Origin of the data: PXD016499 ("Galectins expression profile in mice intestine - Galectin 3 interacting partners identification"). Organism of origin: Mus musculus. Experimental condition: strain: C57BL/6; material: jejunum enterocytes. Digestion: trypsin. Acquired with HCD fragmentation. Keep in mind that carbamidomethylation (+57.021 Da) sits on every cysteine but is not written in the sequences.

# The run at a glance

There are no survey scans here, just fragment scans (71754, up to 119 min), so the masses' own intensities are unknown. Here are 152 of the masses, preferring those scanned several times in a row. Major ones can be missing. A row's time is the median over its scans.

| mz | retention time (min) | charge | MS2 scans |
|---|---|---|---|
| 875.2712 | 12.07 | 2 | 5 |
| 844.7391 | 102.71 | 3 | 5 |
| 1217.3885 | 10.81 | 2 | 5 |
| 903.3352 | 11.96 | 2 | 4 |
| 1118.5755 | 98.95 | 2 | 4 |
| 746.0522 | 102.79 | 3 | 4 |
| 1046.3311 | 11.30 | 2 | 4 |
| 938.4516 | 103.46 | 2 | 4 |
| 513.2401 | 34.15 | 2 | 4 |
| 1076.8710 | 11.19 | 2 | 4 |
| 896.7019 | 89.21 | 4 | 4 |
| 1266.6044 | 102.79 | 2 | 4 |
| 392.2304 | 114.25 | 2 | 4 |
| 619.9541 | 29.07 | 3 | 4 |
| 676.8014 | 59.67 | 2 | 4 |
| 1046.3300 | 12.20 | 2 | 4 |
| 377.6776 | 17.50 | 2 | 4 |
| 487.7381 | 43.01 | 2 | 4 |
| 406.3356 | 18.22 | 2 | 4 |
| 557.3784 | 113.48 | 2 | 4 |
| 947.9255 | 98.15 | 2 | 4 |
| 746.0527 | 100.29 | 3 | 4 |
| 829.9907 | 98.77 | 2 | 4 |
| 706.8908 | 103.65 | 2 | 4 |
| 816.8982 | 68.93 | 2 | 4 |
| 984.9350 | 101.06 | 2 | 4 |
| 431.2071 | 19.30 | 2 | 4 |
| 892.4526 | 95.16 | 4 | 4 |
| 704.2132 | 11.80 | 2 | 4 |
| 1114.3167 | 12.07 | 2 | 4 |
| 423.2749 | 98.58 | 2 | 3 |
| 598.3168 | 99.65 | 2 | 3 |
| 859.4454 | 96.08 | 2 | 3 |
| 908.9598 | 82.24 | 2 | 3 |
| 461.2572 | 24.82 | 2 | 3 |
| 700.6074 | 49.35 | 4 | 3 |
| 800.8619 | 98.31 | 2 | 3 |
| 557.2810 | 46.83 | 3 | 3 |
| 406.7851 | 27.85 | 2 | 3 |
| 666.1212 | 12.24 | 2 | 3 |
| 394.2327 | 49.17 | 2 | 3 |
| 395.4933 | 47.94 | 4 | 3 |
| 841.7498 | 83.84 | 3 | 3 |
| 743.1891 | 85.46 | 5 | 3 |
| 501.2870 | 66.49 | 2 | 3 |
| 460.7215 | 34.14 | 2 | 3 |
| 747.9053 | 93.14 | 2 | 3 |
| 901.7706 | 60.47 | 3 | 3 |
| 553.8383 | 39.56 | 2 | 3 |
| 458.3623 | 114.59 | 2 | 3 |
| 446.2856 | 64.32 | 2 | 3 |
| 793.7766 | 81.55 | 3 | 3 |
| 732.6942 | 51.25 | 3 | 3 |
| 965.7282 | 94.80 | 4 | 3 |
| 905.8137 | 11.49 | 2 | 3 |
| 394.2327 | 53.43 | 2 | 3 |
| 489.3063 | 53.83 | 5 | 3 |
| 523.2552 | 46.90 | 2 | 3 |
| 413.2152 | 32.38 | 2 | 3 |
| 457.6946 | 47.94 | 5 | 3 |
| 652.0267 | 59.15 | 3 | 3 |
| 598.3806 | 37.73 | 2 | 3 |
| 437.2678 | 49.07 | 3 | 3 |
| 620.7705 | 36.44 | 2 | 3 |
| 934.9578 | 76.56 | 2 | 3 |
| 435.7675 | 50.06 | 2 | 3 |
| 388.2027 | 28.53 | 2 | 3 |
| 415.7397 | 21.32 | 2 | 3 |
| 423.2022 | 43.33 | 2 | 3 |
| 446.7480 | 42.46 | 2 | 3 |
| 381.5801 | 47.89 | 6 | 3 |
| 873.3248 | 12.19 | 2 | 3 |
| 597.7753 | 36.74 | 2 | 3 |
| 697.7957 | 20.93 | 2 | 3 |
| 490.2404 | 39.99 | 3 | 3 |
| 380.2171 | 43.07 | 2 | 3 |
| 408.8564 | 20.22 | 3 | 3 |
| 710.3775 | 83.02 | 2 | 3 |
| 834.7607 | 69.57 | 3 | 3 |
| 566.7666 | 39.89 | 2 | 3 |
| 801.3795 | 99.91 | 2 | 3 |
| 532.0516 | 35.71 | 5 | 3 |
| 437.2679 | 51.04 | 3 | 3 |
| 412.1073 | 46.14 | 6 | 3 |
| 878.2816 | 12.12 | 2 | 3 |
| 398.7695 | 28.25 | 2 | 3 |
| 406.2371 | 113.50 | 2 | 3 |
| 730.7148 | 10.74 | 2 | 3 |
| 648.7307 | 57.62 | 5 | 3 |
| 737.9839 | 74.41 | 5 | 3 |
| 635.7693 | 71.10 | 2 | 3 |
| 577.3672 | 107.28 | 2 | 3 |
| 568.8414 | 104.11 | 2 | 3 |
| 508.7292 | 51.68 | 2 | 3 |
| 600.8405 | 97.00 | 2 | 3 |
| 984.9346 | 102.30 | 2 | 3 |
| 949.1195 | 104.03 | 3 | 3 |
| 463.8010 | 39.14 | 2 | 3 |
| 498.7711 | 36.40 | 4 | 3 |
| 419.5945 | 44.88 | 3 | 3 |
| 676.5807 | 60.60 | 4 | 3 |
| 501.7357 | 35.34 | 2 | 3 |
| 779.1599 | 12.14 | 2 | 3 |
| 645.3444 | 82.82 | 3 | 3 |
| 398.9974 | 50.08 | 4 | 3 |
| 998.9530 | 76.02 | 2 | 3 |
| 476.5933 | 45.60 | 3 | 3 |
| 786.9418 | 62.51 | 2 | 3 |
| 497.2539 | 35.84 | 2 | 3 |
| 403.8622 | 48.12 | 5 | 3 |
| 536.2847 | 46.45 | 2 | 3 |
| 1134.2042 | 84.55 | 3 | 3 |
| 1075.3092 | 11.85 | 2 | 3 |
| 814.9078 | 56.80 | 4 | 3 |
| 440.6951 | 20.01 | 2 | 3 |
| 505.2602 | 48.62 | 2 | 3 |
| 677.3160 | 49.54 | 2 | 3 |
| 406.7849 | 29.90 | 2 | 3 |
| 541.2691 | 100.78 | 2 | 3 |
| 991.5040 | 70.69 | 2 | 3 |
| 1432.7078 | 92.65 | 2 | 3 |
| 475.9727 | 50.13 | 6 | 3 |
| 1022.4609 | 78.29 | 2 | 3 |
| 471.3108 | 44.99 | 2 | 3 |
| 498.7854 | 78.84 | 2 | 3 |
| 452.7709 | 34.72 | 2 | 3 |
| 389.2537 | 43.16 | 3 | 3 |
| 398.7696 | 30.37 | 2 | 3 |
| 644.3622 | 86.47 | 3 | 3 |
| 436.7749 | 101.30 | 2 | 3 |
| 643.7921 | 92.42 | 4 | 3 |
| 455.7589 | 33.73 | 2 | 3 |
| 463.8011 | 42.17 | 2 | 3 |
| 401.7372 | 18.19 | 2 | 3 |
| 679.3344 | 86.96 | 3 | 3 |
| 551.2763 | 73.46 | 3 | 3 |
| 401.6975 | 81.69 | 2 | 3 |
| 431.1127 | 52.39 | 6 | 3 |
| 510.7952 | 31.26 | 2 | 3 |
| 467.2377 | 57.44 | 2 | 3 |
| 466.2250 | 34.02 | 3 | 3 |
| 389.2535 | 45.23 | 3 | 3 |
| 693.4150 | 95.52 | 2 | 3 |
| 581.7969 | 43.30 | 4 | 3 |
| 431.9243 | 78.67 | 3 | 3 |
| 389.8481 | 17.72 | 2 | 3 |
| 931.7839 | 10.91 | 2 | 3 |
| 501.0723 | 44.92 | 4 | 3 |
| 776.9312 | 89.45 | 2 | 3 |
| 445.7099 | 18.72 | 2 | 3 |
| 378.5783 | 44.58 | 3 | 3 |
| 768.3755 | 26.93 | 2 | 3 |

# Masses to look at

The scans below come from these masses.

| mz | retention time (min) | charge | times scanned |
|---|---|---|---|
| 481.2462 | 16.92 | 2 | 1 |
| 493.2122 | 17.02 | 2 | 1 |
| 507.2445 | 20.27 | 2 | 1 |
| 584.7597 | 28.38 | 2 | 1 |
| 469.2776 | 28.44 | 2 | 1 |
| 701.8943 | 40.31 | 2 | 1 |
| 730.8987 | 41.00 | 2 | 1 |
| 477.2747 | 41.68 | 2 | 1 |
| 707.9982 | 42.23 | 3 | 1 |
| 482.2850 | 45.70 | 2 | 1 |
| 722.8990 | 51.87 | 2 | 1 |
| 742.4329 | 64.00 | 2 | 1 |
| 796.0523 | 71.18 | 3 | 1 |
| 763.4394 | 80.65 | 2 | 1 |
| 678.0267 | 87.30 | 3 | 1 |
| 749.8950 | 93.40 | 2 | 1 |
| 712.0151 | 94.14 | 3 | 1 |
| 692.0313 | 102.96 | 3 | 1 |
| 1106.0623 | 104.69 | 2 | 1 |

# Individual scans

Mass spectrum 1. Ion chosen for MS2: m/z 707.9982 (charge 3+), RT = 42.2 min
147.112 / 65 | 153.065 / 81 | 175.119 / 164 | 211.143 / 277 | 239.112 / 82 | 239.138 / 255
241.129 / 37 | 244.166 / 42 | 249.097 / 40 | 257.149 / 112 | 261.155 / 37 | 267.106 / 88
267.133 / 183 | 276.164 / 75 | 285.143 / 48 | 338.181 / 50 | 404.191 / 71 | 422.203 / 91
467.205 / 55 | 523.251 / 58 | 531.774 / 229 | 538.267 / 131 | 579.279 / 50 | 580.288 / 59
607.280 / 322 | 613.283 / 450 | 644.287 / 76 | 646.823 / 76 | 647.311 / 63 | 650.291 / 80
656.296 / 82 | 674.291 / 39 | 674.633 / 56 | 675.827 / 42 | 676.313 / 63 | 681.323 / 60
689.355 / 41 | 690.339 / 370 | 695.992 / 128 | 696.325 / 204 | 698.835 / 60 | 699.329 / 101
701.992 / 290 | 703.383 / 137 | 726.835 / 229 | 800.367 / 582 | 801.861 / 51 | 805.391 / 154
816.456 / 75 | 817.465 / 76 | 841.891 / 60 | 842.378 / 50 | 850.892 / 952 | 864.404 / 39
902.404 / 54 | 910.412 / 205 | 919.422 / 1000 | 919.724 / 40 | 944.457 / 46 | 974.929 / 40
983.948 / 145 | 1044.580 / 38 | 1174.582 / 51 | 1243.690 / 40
Labelled peaks: 175.119 (y1 +R); 805.391 (y7); 531.774 (y9++ +TR); 646.823 (y11++ +TE); 726.835 (y12++ +C); 800.367 (y13++ +F); 850.892 (y14++ +T); 919.422 (y15++ +H); 613.283 (y15+++); 983.948 (y16++ +E); 656.296 (y16+++); 285.143 (b2 +[Acetyl]-LE); 422.203 (b3 +H); 523.251 (b4 +T); 910.412 (b14++); 841.891 (y14-H2O++); 842.378 (y14-NH3++); 974.929 (y16-H2O++); 267.133 (b2-H2O); 404.191 (b3-H2O); 650.291 (b10-H2O++); 257.149 (a2); 701.992 (parent-H2O+++); 239.112 (int(HT)); 249.097 (int(EH-H2O)); 267.106 (int(EH))
Top candidate: [Acetyl]-LEHTFCTETRPYNQGAR (0.75)

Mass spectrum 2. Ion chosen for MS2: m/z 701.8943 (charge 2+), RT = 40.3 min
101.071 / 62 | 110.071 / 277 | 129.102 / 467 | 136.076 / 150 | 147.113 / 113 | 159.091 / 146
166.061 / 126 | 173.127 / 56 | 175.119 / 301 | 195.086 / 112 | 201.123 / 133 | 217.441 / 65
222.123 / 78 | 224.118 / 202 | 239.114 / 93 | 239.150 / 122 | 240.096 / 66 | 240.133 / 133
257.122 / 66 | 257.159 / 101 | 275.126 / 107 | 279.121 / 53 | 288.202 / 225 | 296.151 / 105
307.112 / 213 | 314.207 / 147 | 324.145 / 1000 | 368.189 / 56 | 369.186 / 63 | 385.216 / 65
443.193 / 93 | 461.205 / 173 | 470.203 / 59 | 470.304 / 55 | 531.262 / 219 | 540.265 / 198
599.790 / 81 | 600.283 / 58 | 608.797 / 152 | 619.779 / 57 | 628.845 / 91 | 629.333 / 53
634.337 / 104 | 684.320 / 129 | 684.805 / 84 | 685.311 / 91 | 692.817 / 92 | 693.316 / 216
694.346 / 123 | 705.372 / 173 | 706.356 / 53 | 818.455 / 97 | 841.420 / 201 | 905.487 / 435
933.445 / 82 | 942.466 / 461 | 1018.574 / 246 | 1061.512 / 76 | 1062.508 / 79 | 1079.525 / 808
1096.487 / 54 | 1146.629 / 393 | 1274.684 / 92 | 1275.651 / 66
Labelled peaks: 175.119 (y1 +R); 634.337 (y5); 705.372 (y6 +A); 818.455 (y7 +L); 905.487 (y8 +S); 1018.574 (y9 +I); 1146.629 (y10 +Q); 1274.684 (y11 +Q); 257.159 (b2 +KQ); 385.216 (b3 +Q); 628.845 (y11-H2O++); 629.333 (y11-NH3++); 239.150 (b2-H2O); 240.133 (b2-NH3); 368.189 (b3-NH3); 314.207 (int(ISL)); 101.071 (imm(Q))
Top candidate: KQQISLATQMVR (0.99)

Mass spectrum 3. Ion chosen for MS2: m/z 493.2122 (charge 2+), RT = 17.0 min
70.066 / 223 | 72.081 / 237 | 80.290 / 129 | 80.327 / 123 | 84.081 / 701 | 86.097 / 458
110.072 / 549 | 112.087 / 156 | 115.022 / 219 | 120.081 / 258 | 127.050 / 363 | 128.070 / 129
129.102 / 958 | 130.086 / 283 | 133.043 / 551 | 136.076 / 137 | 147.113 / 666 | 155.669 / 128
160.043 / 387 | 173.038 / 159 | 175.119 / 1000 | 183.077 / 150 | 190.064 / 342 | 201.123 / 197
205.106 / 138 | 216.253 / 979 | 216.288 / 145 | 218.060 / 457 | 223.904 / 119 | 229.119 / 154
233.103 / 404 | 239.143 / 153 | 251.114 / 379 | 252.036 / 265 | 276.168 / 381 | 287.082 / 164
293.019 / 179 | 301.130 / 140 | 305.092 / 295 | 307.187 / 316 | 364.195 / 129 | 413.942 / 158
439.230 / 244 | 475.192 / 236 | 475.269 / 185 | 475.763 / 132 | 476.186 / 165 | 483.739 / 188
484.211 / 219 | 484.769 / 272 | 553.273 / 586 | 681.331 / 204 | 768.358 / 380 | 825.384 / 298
Labelled peaks: 175.119 (y1 +R); 276.168 (y2 +T); 439.230 (y3 +Y); 553.273 (y4 +N); 681.331 (y5 +Q); 768.358 (y6 +S); 825.384 (y7 +G); 218.060 (b2 +CG); 305.092 (b3 +S); 287.082 (b3-H2O); 133.043 (a1); 190.064 (a2); 484.211 (parent-H2O++); 112.087 (imm(R-NH3)); 136.076 (imm(Y))
Top candidate: CGSQNYTR (0.99)

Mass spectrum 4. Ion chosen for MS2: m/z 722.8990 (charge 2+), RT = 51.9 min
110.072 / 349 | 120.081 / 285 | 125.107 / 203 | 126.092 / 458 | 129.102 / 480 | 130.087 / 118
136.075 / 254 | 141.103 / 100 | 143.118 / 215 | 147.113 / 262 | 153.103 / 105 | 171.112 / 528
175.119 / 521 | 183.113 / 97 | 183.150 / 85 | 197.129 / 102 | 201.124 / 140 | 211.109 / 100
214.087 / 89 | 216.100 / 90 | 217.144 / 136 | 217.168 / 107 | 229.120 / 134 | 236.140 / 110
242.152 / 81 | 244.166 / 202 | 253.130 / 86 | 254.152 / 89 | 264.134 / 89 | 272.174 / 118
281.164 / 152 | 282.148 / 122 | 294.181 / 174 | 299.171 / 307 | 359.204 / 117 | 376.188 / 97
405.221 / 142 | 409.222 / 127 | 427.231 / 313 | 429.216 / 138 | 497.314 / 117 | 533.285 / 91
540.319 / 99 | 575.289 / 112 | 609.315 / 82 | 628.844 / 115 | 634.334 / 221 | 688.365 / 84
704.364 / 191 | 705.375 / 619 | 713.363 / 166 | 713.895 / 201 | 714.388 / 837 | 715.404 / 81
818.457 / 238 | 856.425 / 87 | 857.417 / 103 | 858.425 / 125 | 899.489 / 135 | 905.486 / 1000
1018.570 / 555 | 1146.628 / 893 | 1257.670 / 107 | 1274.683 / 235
Relative to scan 2, the neutral mass is about 42.01 Da heavier. The peaks in common include that scan's y1, y5, y6, y7, y8, y9, y10 and y11. Shifted by that mass: scan 2's b2 to 299.171, b3 to 427.231.
Labelled peaks: 175.119 (y1 +R); 533.285 (y4 +QMV); 634.334 (y5 +T); 705.375 (y6 +A); 818.457 (y7 +L); 905.486 (y8 +S); 1018.570 (y9 +I); 1146.628 (y10 +Q); 1274.683 (y11 +Q); 171.112 (b1 +[Acetyl]-K); 299.171 (b2 +Q); 427.231 (b3 +Q); 540.319 (b4 +I); 1257.670 (y11-NH3); 628.844 (y11-H2O++); 281.164 (b2-H2O); 282.148 (b2-NH3); 409.222 (b3-H2O); 143.118 (a1); 713.895 (parent-H2O++); 714.388 (parent-NH3++); 183.113 (int(IS-H2O)); 201.124 (int(IS))
Top candidate: [Acetyl]-KQQISLATQMVR (0.90)

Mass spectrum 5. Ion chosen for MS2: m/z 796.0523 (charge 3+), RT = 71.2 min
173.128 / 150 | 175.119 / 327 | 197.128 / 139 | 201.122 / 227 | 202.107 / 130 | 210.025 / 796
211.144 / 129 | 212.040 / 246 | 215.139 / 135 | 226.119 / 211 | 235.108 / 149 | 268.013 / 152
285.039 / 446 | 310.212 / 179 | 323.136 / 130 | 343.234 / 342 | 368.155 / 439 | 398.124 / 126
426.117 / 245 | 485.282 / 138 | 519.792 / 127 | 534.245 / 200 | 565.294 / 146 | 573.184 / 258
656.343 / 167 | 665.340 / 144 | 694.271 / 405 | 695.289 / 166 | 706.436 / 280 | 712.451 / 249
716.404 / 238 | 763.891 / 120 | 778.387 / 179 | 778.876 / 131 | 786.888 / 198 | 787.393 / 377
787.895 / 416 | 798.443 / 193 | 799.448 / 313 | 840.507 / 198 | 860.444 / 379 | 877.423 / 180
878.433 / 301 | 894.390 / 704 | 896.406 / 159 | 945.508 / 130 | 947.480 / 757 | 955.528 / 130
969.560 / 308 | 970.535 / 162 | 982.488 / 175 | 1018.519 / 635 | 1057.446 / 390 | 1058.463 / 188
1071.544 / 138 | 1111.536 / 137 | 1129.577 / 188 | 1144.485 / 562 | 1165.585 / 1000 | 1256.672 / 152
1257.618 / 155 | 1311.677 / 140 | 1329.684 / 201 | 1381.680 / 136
Labelled peaks: 175.119 (y1 +R); 534.245 (y4 +AQC); 694.271 (y5 +C); 894.390 (y7 +VT); 1057.446 (y8 +Y); 1144.485 (y9 +S); 712.451 (b6); 840.507 (b7 +Q); 969.560 (b8 +E); 485.282 (b8++); 1129.577 (b9 +C); 565.294 (b9++); 1329.684 (b11 +LS); 665.340 (b11++); 1311.677 (b11-H2O); 656.343 (b11-H2O++); 787.895 (b13-NH3++); 310.212 (int(LPV))
Top candidate: VFRLPVQECLSYVTCAQCR (0.99)

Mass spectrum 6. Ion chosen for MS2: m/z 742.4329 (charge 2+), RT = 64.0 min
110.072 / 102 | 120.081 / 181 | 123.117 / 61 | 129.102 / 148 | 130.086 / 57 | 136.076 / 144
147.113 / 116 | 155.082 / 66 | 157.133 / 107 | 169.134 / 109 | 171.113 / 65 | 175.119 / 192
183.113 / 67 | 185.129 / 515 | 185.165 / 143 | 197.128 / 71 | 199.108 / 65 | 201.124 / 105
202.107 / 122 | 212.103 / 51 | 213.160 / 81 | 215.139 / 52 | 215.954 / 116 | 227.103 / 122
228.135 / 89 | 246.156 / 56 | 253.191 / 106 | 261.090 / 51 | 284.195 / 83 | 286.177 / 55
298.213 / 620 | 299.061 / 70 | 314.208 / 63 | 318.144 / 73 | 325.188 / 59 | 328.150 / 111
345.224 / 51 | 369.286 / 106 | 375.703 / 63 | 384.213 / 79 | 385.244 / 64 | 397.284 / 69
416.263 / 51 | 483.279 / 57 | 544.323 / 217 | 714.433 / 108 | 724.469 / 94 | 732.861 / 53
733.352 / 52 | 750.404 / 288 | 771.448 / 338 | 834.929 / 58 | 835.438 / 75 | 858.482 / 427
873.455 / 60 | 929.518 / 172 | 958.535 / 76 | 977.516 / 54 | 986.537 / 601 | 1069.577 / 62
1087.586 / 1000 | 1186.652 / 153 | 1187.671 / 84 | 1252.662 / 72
Labelled peaks: 175.119 (y1 +R); 246.156 (y2 +A); 345.224 (y3 +V); 416.263 (y4 +A); 544.323 (y6 +GA); 714.433 (y8 +GI); 771.448 (y9 +G); 858.482 (y10 +S); 929.518 (y11 +A); 986.537 (y12 +G); 1087.586 (y13 +T); 1186.652 (y14 +V); 185.129 (b2 +LA); 298.213 (b3 +L); 397.284 (b4 +V); 1069.577 (y13-H2O); 157.133 (a2); 369.286 (a4); 171.113 (int(GI)); 183.113 (int(VT-H2O)); 185.165 (int(LV-CO)); 201.124 (int(VT)); 213.160 (int(LV)); 228.135 (int(GGI)); 284.195 (int(ALV)); 314.208 (int(LVT)); 385.244 (int(ALVT))
Top candidate: LALVTGASGGIGAAVAR (0.99)

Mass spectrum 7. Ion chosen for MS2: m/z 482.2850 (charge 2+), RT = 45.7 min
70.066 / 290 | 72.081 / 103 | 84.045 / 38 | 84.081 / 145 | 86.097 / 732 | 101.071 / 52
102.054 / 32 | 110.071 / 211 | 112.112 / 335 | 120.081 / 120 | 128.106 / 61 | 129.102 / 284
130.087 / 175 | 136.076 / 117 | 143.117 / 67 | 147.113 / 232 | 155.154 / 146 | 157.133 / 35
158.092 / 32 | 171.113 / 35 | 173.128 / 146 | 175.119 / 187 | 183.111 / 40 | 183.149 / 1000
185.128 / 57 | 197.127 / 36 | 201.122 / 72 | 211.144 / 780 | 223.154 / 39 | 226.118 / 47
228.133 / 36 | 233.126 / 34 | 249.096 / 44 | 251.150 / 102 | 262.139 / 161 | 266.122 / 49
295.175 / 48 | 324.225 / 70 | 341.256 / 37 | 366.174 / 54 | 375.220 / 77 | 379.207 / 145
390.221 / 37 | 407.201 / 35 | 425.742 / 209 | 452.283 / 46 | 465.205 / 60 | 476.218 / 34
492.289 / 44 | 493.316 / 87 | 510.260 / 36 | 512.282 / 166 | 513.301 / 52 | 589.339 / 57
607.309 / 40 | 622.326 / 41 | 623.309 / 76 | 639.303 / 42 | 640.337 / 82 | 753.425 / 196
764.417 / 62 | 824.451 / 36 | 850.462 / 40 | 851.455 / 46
Labelled peaks: 147.113 (y1 +K); 262.139 (y2 +D); 375.220 (y3 +L); 512.282 (y4 +H); 640.337 (y5 +Q); 753.425 (y6 +I); 824.451 (y7 +A); 211.144 (b2 +[Delta:H(2)C(2)]-IA); 324.225 (b3 +I); 452.283 (b4 +Q); 589.339 (b5 +H); 295.175 (b5++); 129.102 (y1-H2O); 130.087 (y1-NH3); 622.326 (y5-H2O); 623.309 (y5-NH3); 112.112 (a1); 183.149 (a2); 157.133 (int(AI-CO)); 185.128 (int(AI)); 223.154 (int(HL-CO)); 251.150 (int(HL)); 266.122 (int(QH)); 366.174 (int(HLD)); 379.207 (int(IQH)); 492.289 (int(IQHL)); 84.045 (imm(Q-NH3)); 84.081 (imm(K-NH3)); 86.097 (imm(L/I)); 101.071 (imm(Q)); 110.071 (imm(H))
Top candidate: [Delta:H(2)C(2)]-IAIQHLDK (0.80)

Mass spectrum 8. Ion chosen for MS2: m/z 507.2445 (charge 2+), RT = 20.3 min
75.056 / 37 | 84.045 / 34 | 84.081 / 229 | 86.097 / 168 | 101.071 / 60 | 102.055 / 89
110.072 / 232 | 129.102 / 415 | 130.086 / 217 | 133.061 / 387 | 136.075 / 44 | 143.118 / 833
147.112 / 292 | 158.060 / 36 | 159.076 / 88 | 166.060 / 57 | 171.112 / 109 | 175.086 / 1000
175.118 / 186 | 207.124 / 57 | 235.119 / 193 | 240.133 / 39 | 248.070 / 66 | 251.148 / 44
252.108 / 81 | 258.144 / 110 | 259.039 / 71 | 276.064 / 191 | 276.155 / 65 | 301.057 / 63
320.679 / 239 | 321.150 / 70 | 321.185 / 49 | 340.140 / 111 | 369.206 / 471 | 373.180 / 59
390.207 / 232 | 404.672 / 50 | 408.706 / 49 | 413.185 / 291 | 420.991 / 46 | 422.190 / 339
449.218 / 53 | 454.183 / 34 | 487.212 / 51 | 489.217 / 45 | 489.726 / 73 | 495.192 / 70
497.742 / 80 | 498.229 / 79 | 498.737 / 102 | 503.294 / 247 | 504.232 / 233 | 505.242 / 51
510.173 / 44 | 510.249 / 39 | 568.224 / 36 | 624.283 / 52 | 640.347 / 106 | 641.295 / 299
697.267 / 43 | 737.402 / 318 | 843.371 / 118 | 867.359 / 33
Labelled peaks: 147.112 (y1 +K); 276.155 (y2 +E); 504.232 (y4 +NN); 641.295 (y5 +H); 321.150 (y5++); 843.371 (y6 +W[Oxidation]); 422.190 (y6++); 171.112 (b2 +GI); 373.180 (b3 +W[Oxidation]); 510.249 (b4 +H); 624.283 (b5 +N); 867.359 (b7 +NE); 129.102 (y1-H2O); 130.086 (y1-NH3); 258.144 (y2-H2O); 487.212 (y4-NH3); 413.185 (y6-H2O++); 143.118 (a2); 498.229 (parent-H2O++); 498.737 (parent-NH3++); 454.183 (int(W[Oxidation]HN)); 495.192 (int(HNNE)); 568.224 (int(W[Oxidation]HNN)); 84.045 (imm(E-H2O)); 84.081 (imm(K-NH3)); 86.097 (imm(L/I)); 102.055 (imm(E)); 110.072 (imm(H))
Top candidate: GIW[Oxidation]HNNEK (0.90)

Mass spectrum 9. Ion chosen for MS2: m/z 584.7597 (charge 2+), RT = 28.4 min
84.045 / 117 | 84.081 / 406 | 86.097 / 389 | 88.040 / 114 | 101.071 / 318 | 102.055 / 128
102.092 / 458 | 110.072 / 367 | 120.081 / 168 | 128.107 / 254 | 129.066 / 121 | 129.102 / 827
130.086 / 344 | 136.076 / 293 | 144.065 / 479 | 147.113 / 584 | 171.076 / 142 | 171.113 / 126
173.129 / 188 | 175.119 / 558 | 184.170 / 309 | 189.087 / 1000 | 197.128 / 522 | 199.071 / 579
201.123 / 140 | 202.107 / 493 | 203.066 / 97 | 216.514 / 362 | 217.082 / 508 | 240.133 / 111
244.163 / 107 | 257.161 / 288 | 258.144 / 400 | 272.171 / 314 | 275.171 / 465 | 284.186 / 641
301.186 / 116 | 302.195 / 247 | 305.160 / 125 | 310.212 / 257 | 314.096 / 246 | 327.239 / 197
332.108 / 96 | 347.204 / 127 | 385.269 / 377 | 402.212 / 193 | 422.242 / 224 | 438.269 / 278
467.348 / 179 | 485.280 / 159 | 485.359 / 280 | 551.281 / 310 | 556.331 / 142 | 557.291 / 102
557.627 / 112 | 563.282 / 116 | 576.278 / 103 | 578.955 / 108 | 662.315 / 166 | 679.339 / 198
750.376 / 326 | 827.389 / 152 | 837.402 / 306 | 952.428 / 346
Labelled peaks: 147.113 (y1 +K); 275.171 (y2 +Q); 422.242 (y3 +F); 551.281 (y4 +E); 679.339 (y5 +Q); 750.376 (y6 +A); 837.402 (y7 +S); 952.428 (y8 +D); 217.082 (b2 +DT); 332.108 (b3 +D); 129.102 (y1-H2O); 130.086 (y1-NH3); 257.161 (y2-H2O); 258.144 (y2-NH3); 662.315 (y5-NH3); 199.071 (b2-H2O); 314.096 (b3-H2O); 88.040 (a1); 189.087 (a2); 84.045 (imm(E-H2O)); 84.081 (imm(K-NH3)); 101.071 (imm(Q)); 102.055 (imm(E)); 120.081 (imm(F))
Top candidate: DTDSAQEFQK (0.99)

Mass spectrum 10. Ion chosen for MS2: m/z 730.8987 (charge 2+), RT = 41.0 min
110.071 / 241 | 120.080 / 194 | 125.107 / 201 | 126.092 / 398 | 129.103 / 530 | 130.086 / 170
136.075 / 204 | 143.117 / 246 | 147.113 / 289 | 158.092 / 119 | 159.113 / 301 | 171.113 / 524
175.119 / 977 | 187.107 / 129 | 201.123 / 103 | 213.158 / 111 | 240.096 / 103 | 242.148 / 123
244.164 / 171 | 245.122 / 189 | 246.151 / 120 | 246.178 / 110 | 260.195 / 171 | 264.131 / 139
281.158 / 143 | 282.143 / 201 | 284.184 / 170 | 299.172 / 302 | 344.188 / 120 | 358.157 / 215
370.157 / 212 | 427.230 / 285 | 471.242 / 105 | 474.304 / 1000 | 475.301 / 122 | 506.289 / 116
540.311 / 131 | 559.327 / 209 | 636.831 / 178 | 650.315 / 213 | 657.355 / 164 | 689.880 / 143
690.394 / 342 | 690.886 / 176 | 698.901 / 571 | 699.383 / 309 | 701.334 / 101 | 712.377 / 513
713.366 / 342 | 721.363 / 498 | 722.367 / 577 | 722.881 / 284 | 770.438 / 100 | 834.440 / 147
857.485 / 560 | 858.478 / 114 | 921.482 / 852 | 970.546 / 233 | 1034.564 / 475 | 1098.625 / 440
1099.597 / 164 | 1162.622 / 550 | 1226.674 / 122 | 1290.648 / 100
Compared with scan 4, the neutral mass is about 16.00 Da heavier. Shared peaks include that scan's b1, b2, b3, b4 and y1. Moved by the same mass: that scan's y6 to 721.363, y7 to 834.440, y8 to 921.482, y9 to 1034.564, y10 to 1162.622.
Labelled peaks: 175.119 (y1 +R); 721.363 (y6); 834.440 (y7 +L); 921.482 (y8 +S); 1034.564 (y9 +I); 1162.622 (y10 +Q); 171.113 (b1 +[Acetyl]-K); 299.172 (b2 +Q); 427.230 (b3 +Q); 540.311 (b4 +I); 158.092 (y1-NH3); 857.485 (y8-CH4SO); 1098.625 (y10-CH4SO); 281.158 (b2-H2O); 282.143 (b2-NH3); 143.117 (a1); 698.901 (parent-CH4SO++)
Top candidate: [Acetyl]-KQQISLATQM[Oxidation]VR (0.65)

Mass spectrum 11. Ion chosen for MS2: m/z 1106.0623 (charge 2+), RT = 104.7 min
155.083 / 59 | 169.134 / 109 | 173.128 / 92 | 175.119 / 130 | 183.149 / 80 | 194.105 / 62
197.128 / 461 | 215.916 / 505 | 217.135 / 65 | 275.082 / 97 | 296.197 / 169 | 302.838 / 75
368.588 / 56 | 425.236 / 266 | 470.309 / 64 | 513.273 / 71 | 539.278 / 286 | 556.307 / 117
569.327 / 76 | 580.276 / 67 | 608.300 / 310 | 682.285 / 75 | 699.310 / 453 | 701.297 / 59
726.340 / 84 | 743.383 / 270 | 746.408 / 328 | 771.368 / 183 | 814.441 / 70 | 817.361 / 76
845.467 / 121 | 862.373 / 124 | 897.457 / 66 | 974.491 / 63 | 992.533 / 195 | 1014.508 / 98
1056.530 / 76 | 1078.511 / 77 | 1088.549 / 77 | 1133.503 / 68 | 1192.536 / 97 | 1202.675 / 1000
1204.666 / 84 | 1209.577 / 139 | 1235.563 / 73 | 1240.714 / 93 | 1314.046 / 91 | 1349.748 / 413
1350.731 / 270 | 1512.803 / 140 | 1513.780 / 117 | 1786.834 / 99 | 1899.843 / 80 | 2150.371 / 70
Labelled peaks: 746.408 (y7); 845.467 (y8 +V); 992.533 (y9 +F); 1202.675 (y11 +PI); 1349.748 (y12 +F); 1512.803 (y13 +Y); 197.128 (b2 +[Delta:H(2)C(2)]-LG); 296.197 (b3 +V); 425.236 (b4 +E); 539.278 (b5 +N); 699.310 (b6 +C); 862.373 (b7 +Y); 682.285 (b6-NH3); 169.134 (a2); 275.082 (int(NC))
Top candidate: [Delta:H(2)C(2)]-LGVENCYFPIFVSQAALEK (0.90)

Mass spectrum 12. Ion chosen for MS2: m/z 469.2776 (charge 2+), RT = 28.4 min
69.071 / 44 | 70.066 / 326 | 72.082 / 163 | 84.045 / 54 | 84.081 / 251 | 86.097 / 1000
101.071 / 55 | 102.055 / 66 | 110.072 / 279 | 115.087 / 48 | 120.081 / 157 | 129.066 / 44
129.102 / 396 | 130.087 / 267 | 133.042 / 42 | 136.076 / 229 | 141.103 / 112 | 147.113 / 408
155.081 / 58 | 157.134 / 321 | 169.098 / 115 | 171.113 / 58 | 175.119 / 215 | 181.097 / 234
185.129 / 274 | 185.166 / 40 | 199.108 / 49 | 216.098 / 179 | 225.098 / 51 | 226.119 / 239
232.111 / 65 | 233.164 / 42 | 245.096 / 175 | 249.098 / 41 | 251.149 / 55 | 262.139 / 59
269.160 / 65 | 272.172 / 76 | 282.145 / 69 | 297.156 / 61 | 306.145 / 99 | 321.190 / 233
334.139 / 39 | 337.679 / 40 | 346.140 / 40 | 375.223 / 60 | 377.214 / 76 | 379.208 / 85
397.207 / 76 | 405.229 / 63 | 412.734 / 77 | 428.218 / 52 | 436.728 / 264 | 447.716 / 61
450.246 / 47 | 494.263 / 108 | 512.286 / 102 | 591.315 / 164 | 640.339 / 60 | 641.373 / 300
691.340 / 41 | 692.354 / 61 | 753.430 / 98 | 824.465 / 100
Labelled peaks: 147.113 (y1 +K); 262.139 (y2 +D); 375.223 (y3 +L); 512.286 (y4 +H); 640.339 (y5 +Q); 753.430 (y6 +I); 377.214 (y6++); 824.465 (y7 +A); 412.734 (y7++); 185.129 (b2 +IA); 129.102 (y1-H2O); 130.087 (y1-NH3); 157.134 (a2); 379.208 (int(IQH)); 450.246 (int(AIQH)); 84.045 (imm(Q-NH3)); 84.081 (imm(K-NH3)); 86.097 (imm(L/I)); 101.071 (imm(Q)); 110.072 (imm(H))
Top candidate: IAIQHLDK (0.99)
Probable co-eluting peptide: M[Oxidation]PTPPSYK/2 at m/z 468.73, with 245.096 (b2); 346.140 (b3); 397.207 (y3); 494.263 (y4); 591.315 (y5)

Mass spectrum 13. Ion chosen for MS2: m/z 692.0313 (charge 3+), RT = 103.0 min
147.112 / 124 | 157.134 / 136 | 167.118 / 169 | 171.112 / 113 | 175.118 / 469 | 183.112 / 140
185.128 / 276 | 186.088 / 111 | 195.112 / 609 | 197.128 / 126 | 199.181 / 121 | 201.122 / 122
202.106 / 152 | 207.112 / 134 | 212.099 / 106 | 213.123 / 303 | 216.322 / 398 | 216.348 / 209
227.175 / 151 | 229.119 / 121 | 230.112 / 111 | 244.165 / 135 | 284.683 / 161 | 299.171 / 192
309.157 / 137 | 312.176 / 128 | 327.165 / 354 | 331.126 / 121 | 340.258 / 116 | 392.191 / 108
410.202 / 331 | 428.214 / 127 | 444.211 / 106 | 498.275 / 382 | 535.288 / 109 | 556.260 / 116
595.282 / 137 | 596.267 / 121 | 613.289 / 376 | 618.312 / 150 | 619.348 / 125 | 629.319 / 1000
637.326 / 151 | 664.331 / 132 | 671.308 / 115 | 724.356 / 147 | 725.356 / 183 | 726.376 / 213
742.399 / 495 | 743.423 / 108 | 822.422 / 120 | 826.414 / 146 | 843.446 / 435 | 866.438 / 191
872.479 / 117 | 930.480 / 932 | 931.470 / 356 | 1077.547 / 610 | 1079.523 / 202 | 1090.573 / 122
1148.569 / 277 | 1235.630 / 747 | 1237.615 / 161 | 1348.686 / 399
Labelled peaks: 175.118 (y1 +R); 312.176 (y2 +H); 498.275 (y4 +SV); 629.319 (y5 +M); 742.399 (y6 +I); 843.446 (y7 +T); 930.480 (y8 +S); 1077.547 (y9 +F); 618.312 (y11++ +SA); 1348.686 (y12 +I); 931.470 (y17++); 213.123 (b2 +[Acetyl]-LG); 327.165 (b3 +N); 428.214 (b4 +T); 613.289 (b6 +QG); 726.376 (b7 +I); 826.414 (y7-NH3); 195.112 (b2-H2O); 309.157 (b3-H2O); 410.202 (b4-H2O); 595.282 (b6-H2O); 596.267 (b6-NH3); 185.128 (a2); 299.171 (a3); 171.112 (int(GI)); 183.112 (int(IS-H2O)); 186.088 (int(QG)); 199.181 (int(II-CO)); 201.122 (int(IS)); 227.175 (int(II)); 230.112 (int(TQ))
Top candidate: [Acetyl]-LGNTQGIISAFSTIMSVHR (0.85)

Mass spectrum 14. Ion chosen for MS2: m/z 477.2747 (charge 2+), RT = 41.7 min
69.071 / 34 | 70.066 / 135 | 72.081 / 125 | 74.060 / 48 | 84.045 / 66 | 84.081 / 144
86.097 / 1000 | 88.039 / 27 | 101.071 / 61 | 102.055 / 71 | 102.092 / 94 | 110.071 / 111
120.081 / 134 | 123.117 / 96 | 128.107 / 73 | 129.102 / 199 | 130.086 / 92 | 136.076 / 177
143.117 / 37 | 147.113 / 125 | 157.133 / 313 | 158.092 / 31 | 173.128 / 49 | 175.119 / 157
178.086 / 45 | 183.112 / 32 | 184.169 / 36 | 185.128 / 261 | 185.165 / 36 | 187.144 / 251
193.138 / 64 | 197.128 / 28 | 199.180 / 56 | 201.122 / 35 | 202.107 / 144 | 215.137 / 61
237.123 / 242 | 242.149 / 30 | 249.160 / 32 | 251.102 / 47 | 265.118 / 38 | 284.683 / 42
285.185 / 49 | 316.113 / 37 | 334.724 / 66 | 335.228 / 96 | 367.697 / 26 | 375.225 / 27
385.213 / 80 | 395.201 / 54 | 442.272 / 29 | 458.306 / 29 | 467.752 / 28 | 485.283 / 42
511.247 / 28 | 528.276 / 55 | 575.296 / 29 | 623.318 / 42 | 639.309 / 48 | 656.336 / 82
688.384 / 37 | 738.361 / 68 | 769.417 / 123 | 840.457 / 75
Against scan 12, this peptide measures about 15.99 Da heavier. Recurring here: scan 12's b2, y1 and y3. Shifted by that mass, divided by the ion's charge: scan 12's y4 to 528.276, y5 to 656.336, y6 to 769.417, y6++ to 385.213, y7 to 840.457.
Labelled peaks: 147.113 (y1 +K); 375.225 (y3 +LD); 528.276 (y4 +H[Oxidation]); 656.336 (y5 +Q); 769.417 (y6 +I); 385.213 (y6++); 840.457 (y7 +A); 185.128 (b2 +IA); 129.102 (y1-H2O); 130.086 (y1-NH3); 511.247 (y4-NH3); 639.309 (y5-NH3); 157.133 (a2); 242.149 (int(IQ)); 395.201 (int(IQH[Oxidation])); 84.045 (imm(Q-NH3)); 84.081 (imm(K-NH3)); 86.097 (imm(L/I)); 88.039 (imm(D)); 101.071 (imm(Q)); 110.071 (imm(H))
Top candidate: IAIQH[Oxidation]LDK (0.75)

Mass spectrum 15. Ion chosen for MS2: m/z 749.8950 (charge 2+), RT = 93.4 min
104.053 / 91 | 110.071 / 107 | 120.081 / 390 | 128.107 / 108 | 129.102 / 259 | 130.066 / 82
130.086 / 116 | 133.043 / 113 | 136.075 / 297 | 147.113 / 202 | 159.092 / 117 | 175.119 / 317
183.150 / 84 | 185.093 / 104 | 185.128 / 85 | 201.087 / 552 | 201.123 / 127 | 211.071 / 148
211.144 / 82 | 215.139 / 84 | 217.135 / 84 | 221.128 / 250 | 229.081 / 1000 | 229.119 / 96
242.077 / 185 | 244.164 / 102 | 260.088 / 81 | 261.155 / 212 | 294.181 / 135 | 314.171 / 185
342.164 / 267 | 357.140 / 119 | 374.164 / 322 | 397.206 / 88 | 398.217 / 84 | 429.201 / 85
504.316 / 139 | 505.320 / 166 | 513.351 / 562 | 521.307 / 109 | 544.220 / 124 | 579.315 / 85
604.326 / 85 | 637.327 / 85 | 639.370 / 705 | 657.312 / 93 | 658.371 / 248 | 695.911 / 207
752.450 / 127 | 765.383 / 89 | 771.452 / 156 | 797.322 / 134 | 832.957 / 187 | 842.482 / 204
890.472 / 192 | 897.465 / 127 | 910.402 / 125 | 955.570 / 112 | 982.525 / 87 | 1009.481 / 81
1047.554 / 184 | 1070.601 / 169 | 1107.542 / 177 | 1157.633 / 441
Labelled peaks: 147.113 (y1 +K); 261.155 (y2 +N); 521.307 (y4 +FL); 658.371 (y5 +H); 771.452 (y6 +L); 842.482 (y7 +A); 955.570 (y8 +L); 1070.601 (y9 +D); 1157.633 (y10 +S); 579.315 (y10++); 229.081 (b2 +[Acetyl]-DA); 342.164 (b3 +L); 429.201 (b4 +S); 544.220 (b5 +D); 657.312 (b6 +L); 129.102 (y1-H2O); 130.086 (y1-NH3); 211.071 (b2-H2O); 1107.542 (b10-H2O); 201.087 (a2); 314.171 (a3); 185.128 (int(AL)); 201.123 (int(LS)); 229.119 (int(DL)); 398.217 (int(LHF)); 110.071 (imm(H)); 120.081 (imm(F))
Top candidate: [Acetyl]-DALSDLALHFLNK (0.70)

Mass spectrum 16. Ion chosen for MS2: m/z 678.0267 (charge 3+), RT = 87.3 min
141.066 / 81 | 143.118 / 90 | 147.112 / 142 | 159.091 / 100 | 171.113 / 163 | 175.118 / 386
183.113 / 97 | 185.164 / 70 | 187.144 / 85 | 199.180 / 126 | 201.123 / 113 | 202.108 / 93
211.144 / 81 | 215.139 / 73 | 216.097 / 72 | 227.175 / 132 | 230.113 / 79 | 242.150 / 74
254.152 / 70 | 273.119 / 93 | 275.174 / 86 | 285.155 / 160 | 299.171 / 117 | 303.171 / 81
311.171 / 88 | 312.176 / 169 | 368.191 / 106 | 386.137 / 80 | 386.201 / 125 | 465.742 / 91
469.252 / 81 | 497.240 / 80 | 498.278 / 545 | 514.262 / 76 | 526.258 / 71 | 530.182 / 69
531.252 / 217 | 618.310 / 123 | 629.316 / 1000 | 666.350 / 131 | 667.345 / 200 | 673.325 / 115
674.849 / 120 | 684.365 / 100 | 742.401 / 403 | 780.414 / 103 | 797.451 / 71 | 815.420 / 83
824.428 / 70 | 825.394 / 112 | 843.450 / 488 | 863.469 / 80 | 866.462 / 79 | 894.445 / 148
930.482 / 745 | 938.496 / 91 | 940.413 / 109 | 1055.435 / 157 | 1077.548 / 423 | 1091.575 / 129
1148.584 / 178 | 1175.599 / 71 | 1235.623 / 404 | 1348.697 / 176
Compared with scan 13, this peptide measures about 42.01 Da lighter. Shared peaks include that scan's y4, y5, y6, y7, y8, y9, y11++ and y12. Shifted by that mass: that scan's b2 to 171.113, b3 to 285.155, b4 to 386.201, b7 to 684.365.
Labelled peaks: 175.118 (y1 +R); 312.176 (y2 +H); 498.278 (y4 +SV); 629.316 (y5 +M); 742.401 (y6 +I); 843.450 (y7 +T); 930.482 (y8 +S); 465.742 (y8++); 1077.548 (y9 +F); 1148.584 (y10 +A); 1235.623 (y11 +S); 618.310 (y11++); 1348.697 (y12 +I); 674.849 (y12++); 171.113 (b2 +LG); 285.155 (b3 +N); 386.201 (b4 +T); 514.262 (b5 +Q); 684.365 (b7 +GI); 797.451 (b8 +I); 815.420 (y15-NH3++); 368.191 (b4-H2O); 497.240 (b5-NH3); 666.350 (b7-H2O); 667.345 (b7-NH3); 780.414 (b8-NH3); 866.462 (b9-H2O); 938.496 (b10-NH3); 143.118 (a2); 183.113 (int(IS-H2O)); 187.144 (int(TI-CO)); 199.180 (int(II-CO)); 201.123 (int(IS)); 215.139 (int(TI)); 216.097 (int(NT)); 227.175 (int(II)); 230.113 (int(TQ)); 273.119 (int(GNT)); 299.171 (int(QGI))
Top candidate: LGNTQGIISAFSTIMSVHR (0.99)

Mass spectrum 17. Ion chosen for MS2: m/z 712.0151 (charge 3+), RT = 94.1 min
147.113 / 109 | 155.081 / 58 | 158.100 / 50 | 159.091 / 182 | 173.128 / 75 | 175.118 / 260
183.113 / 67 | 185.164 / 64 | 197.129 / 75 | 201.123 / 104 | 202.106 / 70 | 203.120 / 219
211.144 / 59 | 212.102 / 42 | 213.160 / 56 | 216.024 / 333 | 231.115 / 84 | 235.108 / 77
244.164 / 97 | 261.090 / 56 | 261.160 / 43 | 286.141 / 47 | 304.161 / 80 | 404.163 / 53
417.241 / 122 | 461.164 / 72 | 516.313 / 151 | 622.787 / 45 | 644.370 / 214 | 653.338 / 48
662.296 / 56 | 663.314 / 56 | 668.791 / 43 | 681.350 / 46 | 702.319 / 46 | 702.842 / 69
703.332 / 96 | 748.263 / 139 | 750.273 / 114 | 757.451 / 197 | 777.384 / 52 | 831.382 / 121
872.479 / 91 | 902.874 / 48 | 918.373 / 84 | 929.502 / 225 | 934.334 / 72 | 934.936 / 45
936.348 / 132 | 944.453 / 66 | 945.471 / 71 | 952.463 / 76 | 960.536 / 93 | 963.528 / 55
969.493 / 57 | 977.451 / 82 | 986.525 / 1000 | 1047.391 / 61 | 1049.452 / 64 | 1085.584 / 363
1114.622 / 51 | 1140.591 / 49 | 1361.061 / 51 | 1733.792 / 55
Labelled peaks: 175.118 (y1 +R); 304.161 (y2 +E); 417.241 (y3 +L); 516.313 (y4 +V); 644.370 (y5 +Q); 757.451 (y6 +L); 872.479 (y7 +D); 929.502 (y8 +G); 986.525 (y9 +G); 1085.584 (y10 +V); 952.463 (y17++); 231.115 (b2 +MV); 750.273 (b7); 936.348 (b8 +W); 1049.452 (b9 +L); 969.493 (y9-NH3); 203.120 (a2); 185.164 (int(LV-CO)); 213.160 (int(LV)); 261.090 (int(ME)); 286.141 (int(GDL)); 159.091 (imm(W))
Top candidate: MVMESGDWLVGGDLQVLER (0.99)

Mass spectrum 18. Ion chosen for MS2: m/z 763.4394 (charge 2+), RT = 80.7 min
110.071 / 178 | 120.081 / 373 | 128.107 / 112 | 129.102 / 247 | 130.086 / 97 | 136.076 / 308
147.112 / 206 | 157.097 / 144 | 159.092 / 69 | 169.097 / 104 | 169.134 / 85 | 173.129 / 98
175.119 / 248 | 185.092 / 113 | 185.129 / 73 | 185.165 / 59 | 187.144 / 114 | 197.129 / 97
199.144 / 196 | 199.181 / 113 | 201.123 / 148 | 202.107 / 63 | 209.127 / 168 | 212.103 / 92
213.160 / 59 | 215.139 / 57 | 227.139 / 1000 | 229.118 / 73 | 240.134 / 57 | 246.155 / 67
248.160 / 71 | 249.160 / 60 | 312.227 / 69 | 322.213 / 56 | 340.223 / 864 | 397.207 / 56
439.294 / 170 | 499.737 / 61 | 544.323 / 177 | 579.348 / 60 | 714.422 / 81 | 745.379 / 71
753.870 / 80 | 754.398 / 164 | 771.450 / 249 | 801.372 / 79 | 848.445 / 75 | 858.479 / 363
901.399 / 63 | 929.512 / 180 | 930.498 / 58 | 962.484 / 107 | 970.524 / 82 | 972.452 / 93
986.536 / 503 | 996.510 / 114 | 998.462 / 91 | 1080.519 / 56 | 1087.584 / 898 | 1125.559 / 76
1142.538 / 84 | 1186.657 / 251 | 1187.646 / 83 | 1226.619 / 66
Against scan 6, the neutral mass is about 42.01 Da heavier. Recurring here: scan 6's y6, y8, y9, y10, y11, y12, y13 and y14. Shifted by that mass: scan 6's b2 to 227.139, b3 to 340.223, b4 to 439.294.
Labelled peaks: 175.119 (y1 +R); 246.155 (y2 +A); 544.323 (y6); 714.422 (y8 +GI); 771.450 (y9 +G); 858.479 (y10 +S); 929.512 (y11 +A); 986.536 (y12 +G); 1087.584 (y13 +T); 1186.657 (y14 +V); 227.139 (b2 +[Acetyl]-LA); 340.223 (b3 +L); 439.294 (b4 +V); 209.127 (b2-H2O); 322.213 (b3-H2O); 579.348 (b6-H2O); 128.107 (a1); 199.144 (a2); 312.227 (a3); 173.129 (int(VT-CO)); 185.129 (int(AL)); 185.165 (int(LV-CO)); 201.123 (int(VT)); 213.160 (int(LV))
Top candidate: [Acetyl]-LALVTGASGGIGAAVAR (0.85)

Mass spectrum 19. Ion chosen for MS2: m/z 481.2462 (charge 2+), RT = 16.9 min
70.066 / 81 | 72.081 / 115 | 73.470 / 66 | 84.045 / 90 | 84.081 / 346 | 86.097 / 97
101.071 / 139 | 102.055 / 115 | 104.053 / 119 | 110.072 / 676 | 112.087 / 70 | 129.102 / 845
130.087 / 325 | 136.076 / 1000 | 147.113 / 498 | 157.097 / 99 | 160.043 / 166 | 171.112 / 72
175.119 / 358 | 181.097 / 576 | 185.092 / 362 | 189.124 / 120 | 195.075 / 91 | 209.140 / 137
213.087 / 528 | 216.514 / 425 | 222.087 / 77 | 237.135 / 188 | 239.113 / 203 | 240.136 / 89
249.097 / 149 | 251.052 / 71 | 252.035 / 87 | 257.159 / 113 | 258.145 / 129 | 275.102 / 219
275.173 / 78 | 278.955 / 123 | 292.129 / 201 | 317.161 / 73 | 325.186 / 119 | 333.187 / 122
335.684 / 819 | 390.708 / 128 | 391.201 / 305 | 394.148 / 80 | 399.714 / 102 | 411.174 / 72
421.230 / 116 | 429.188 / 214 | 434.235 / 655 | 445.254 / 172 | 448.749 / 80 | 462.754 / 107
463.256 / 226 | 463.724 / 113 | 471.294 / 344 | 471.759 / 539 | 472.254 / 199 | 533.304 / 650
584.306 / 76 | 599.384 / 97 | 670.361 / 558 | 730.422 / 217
Labelled peaks: 175.119 (y1 +R); 333.187 (y3 +GT); 434.235 (y4 +T); 533.304 (y5 +V); 670.361 (y6 +H); 335.684 (y6++); 399.714 (y7++ +Q); 292.129 (b2 +YQ); 429.188 (b3 +H); 390.708 (y7-H2O++); 391.201 (y7-NH3++); 275.102 (b2-NH3); 411.174 (b3-H2O); 209.140 (int(HV-CO)); 237.135 (int(HV)); 240.136 (int(VTG-H2O)); 258.145 (int(VTG)); 72.081 (imm(V)); 84.045 (imm(Q-NH3)); 101.071 (imm(Q)); 110.072 (imm(H)); 112.087 (imm(R-NH3)); 136.076 (imm(Y))
Top candidate: YQHVTGTR (0.99)

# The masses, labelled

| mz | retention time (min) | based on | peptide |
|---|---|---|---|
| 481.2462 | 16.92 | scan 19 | YQHVTGTR |
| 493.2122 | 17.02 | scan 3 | CGSQNYTR |
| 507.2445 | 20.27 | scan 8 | GIW[Oxidation]HNNEK |
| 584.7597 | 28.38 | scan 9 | DTDSAQEFQK |
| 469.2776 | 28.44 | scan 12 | IAIQHLDK |
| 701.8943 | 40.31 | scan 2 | KQQISLATQMVR |
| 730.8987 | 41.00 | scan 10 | [Acetyl]-KQQISLATQM[Oxidation]VR (uncertain) |
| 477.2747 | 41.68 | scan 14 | IAIQH[Oxidation]LDK (uncertain) |
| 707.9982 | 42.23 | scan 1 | [Acetyl]-LEHTFCTETRPYNQGAR (uncertain) |
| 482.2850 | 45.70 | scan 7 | [Delta:H(2)C(2)]-IAIQHLDK (uncertain) |
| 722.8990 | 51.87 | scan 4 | [Acetyl]-KQQISLATQMVR |
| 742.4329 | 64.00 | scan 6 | LALVTGASGGIGAAVAR |
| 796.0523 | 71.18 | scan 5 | VFRLPVQECLSYVTCAQCR |
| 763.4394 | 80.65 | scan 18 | [Acetyl]-LALVTGASGGIGAAVAR |
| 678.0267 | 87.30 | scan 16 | LGNTQGIISAFSTIMSVHR |
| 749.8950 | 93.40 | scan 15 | [Acetyl]-DALSDLALHFLNK (uncertain) |
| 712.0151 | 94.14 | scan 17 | MVMESGDWLVGGDLQVLER |
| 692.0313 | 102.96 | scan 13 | [Acetyl]-LGNTQGIISAFSTIMSVHR |
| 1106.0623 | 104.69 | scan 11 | [Delta:H(2)C(2)]-LGVENCYFPIFVSQAALEK |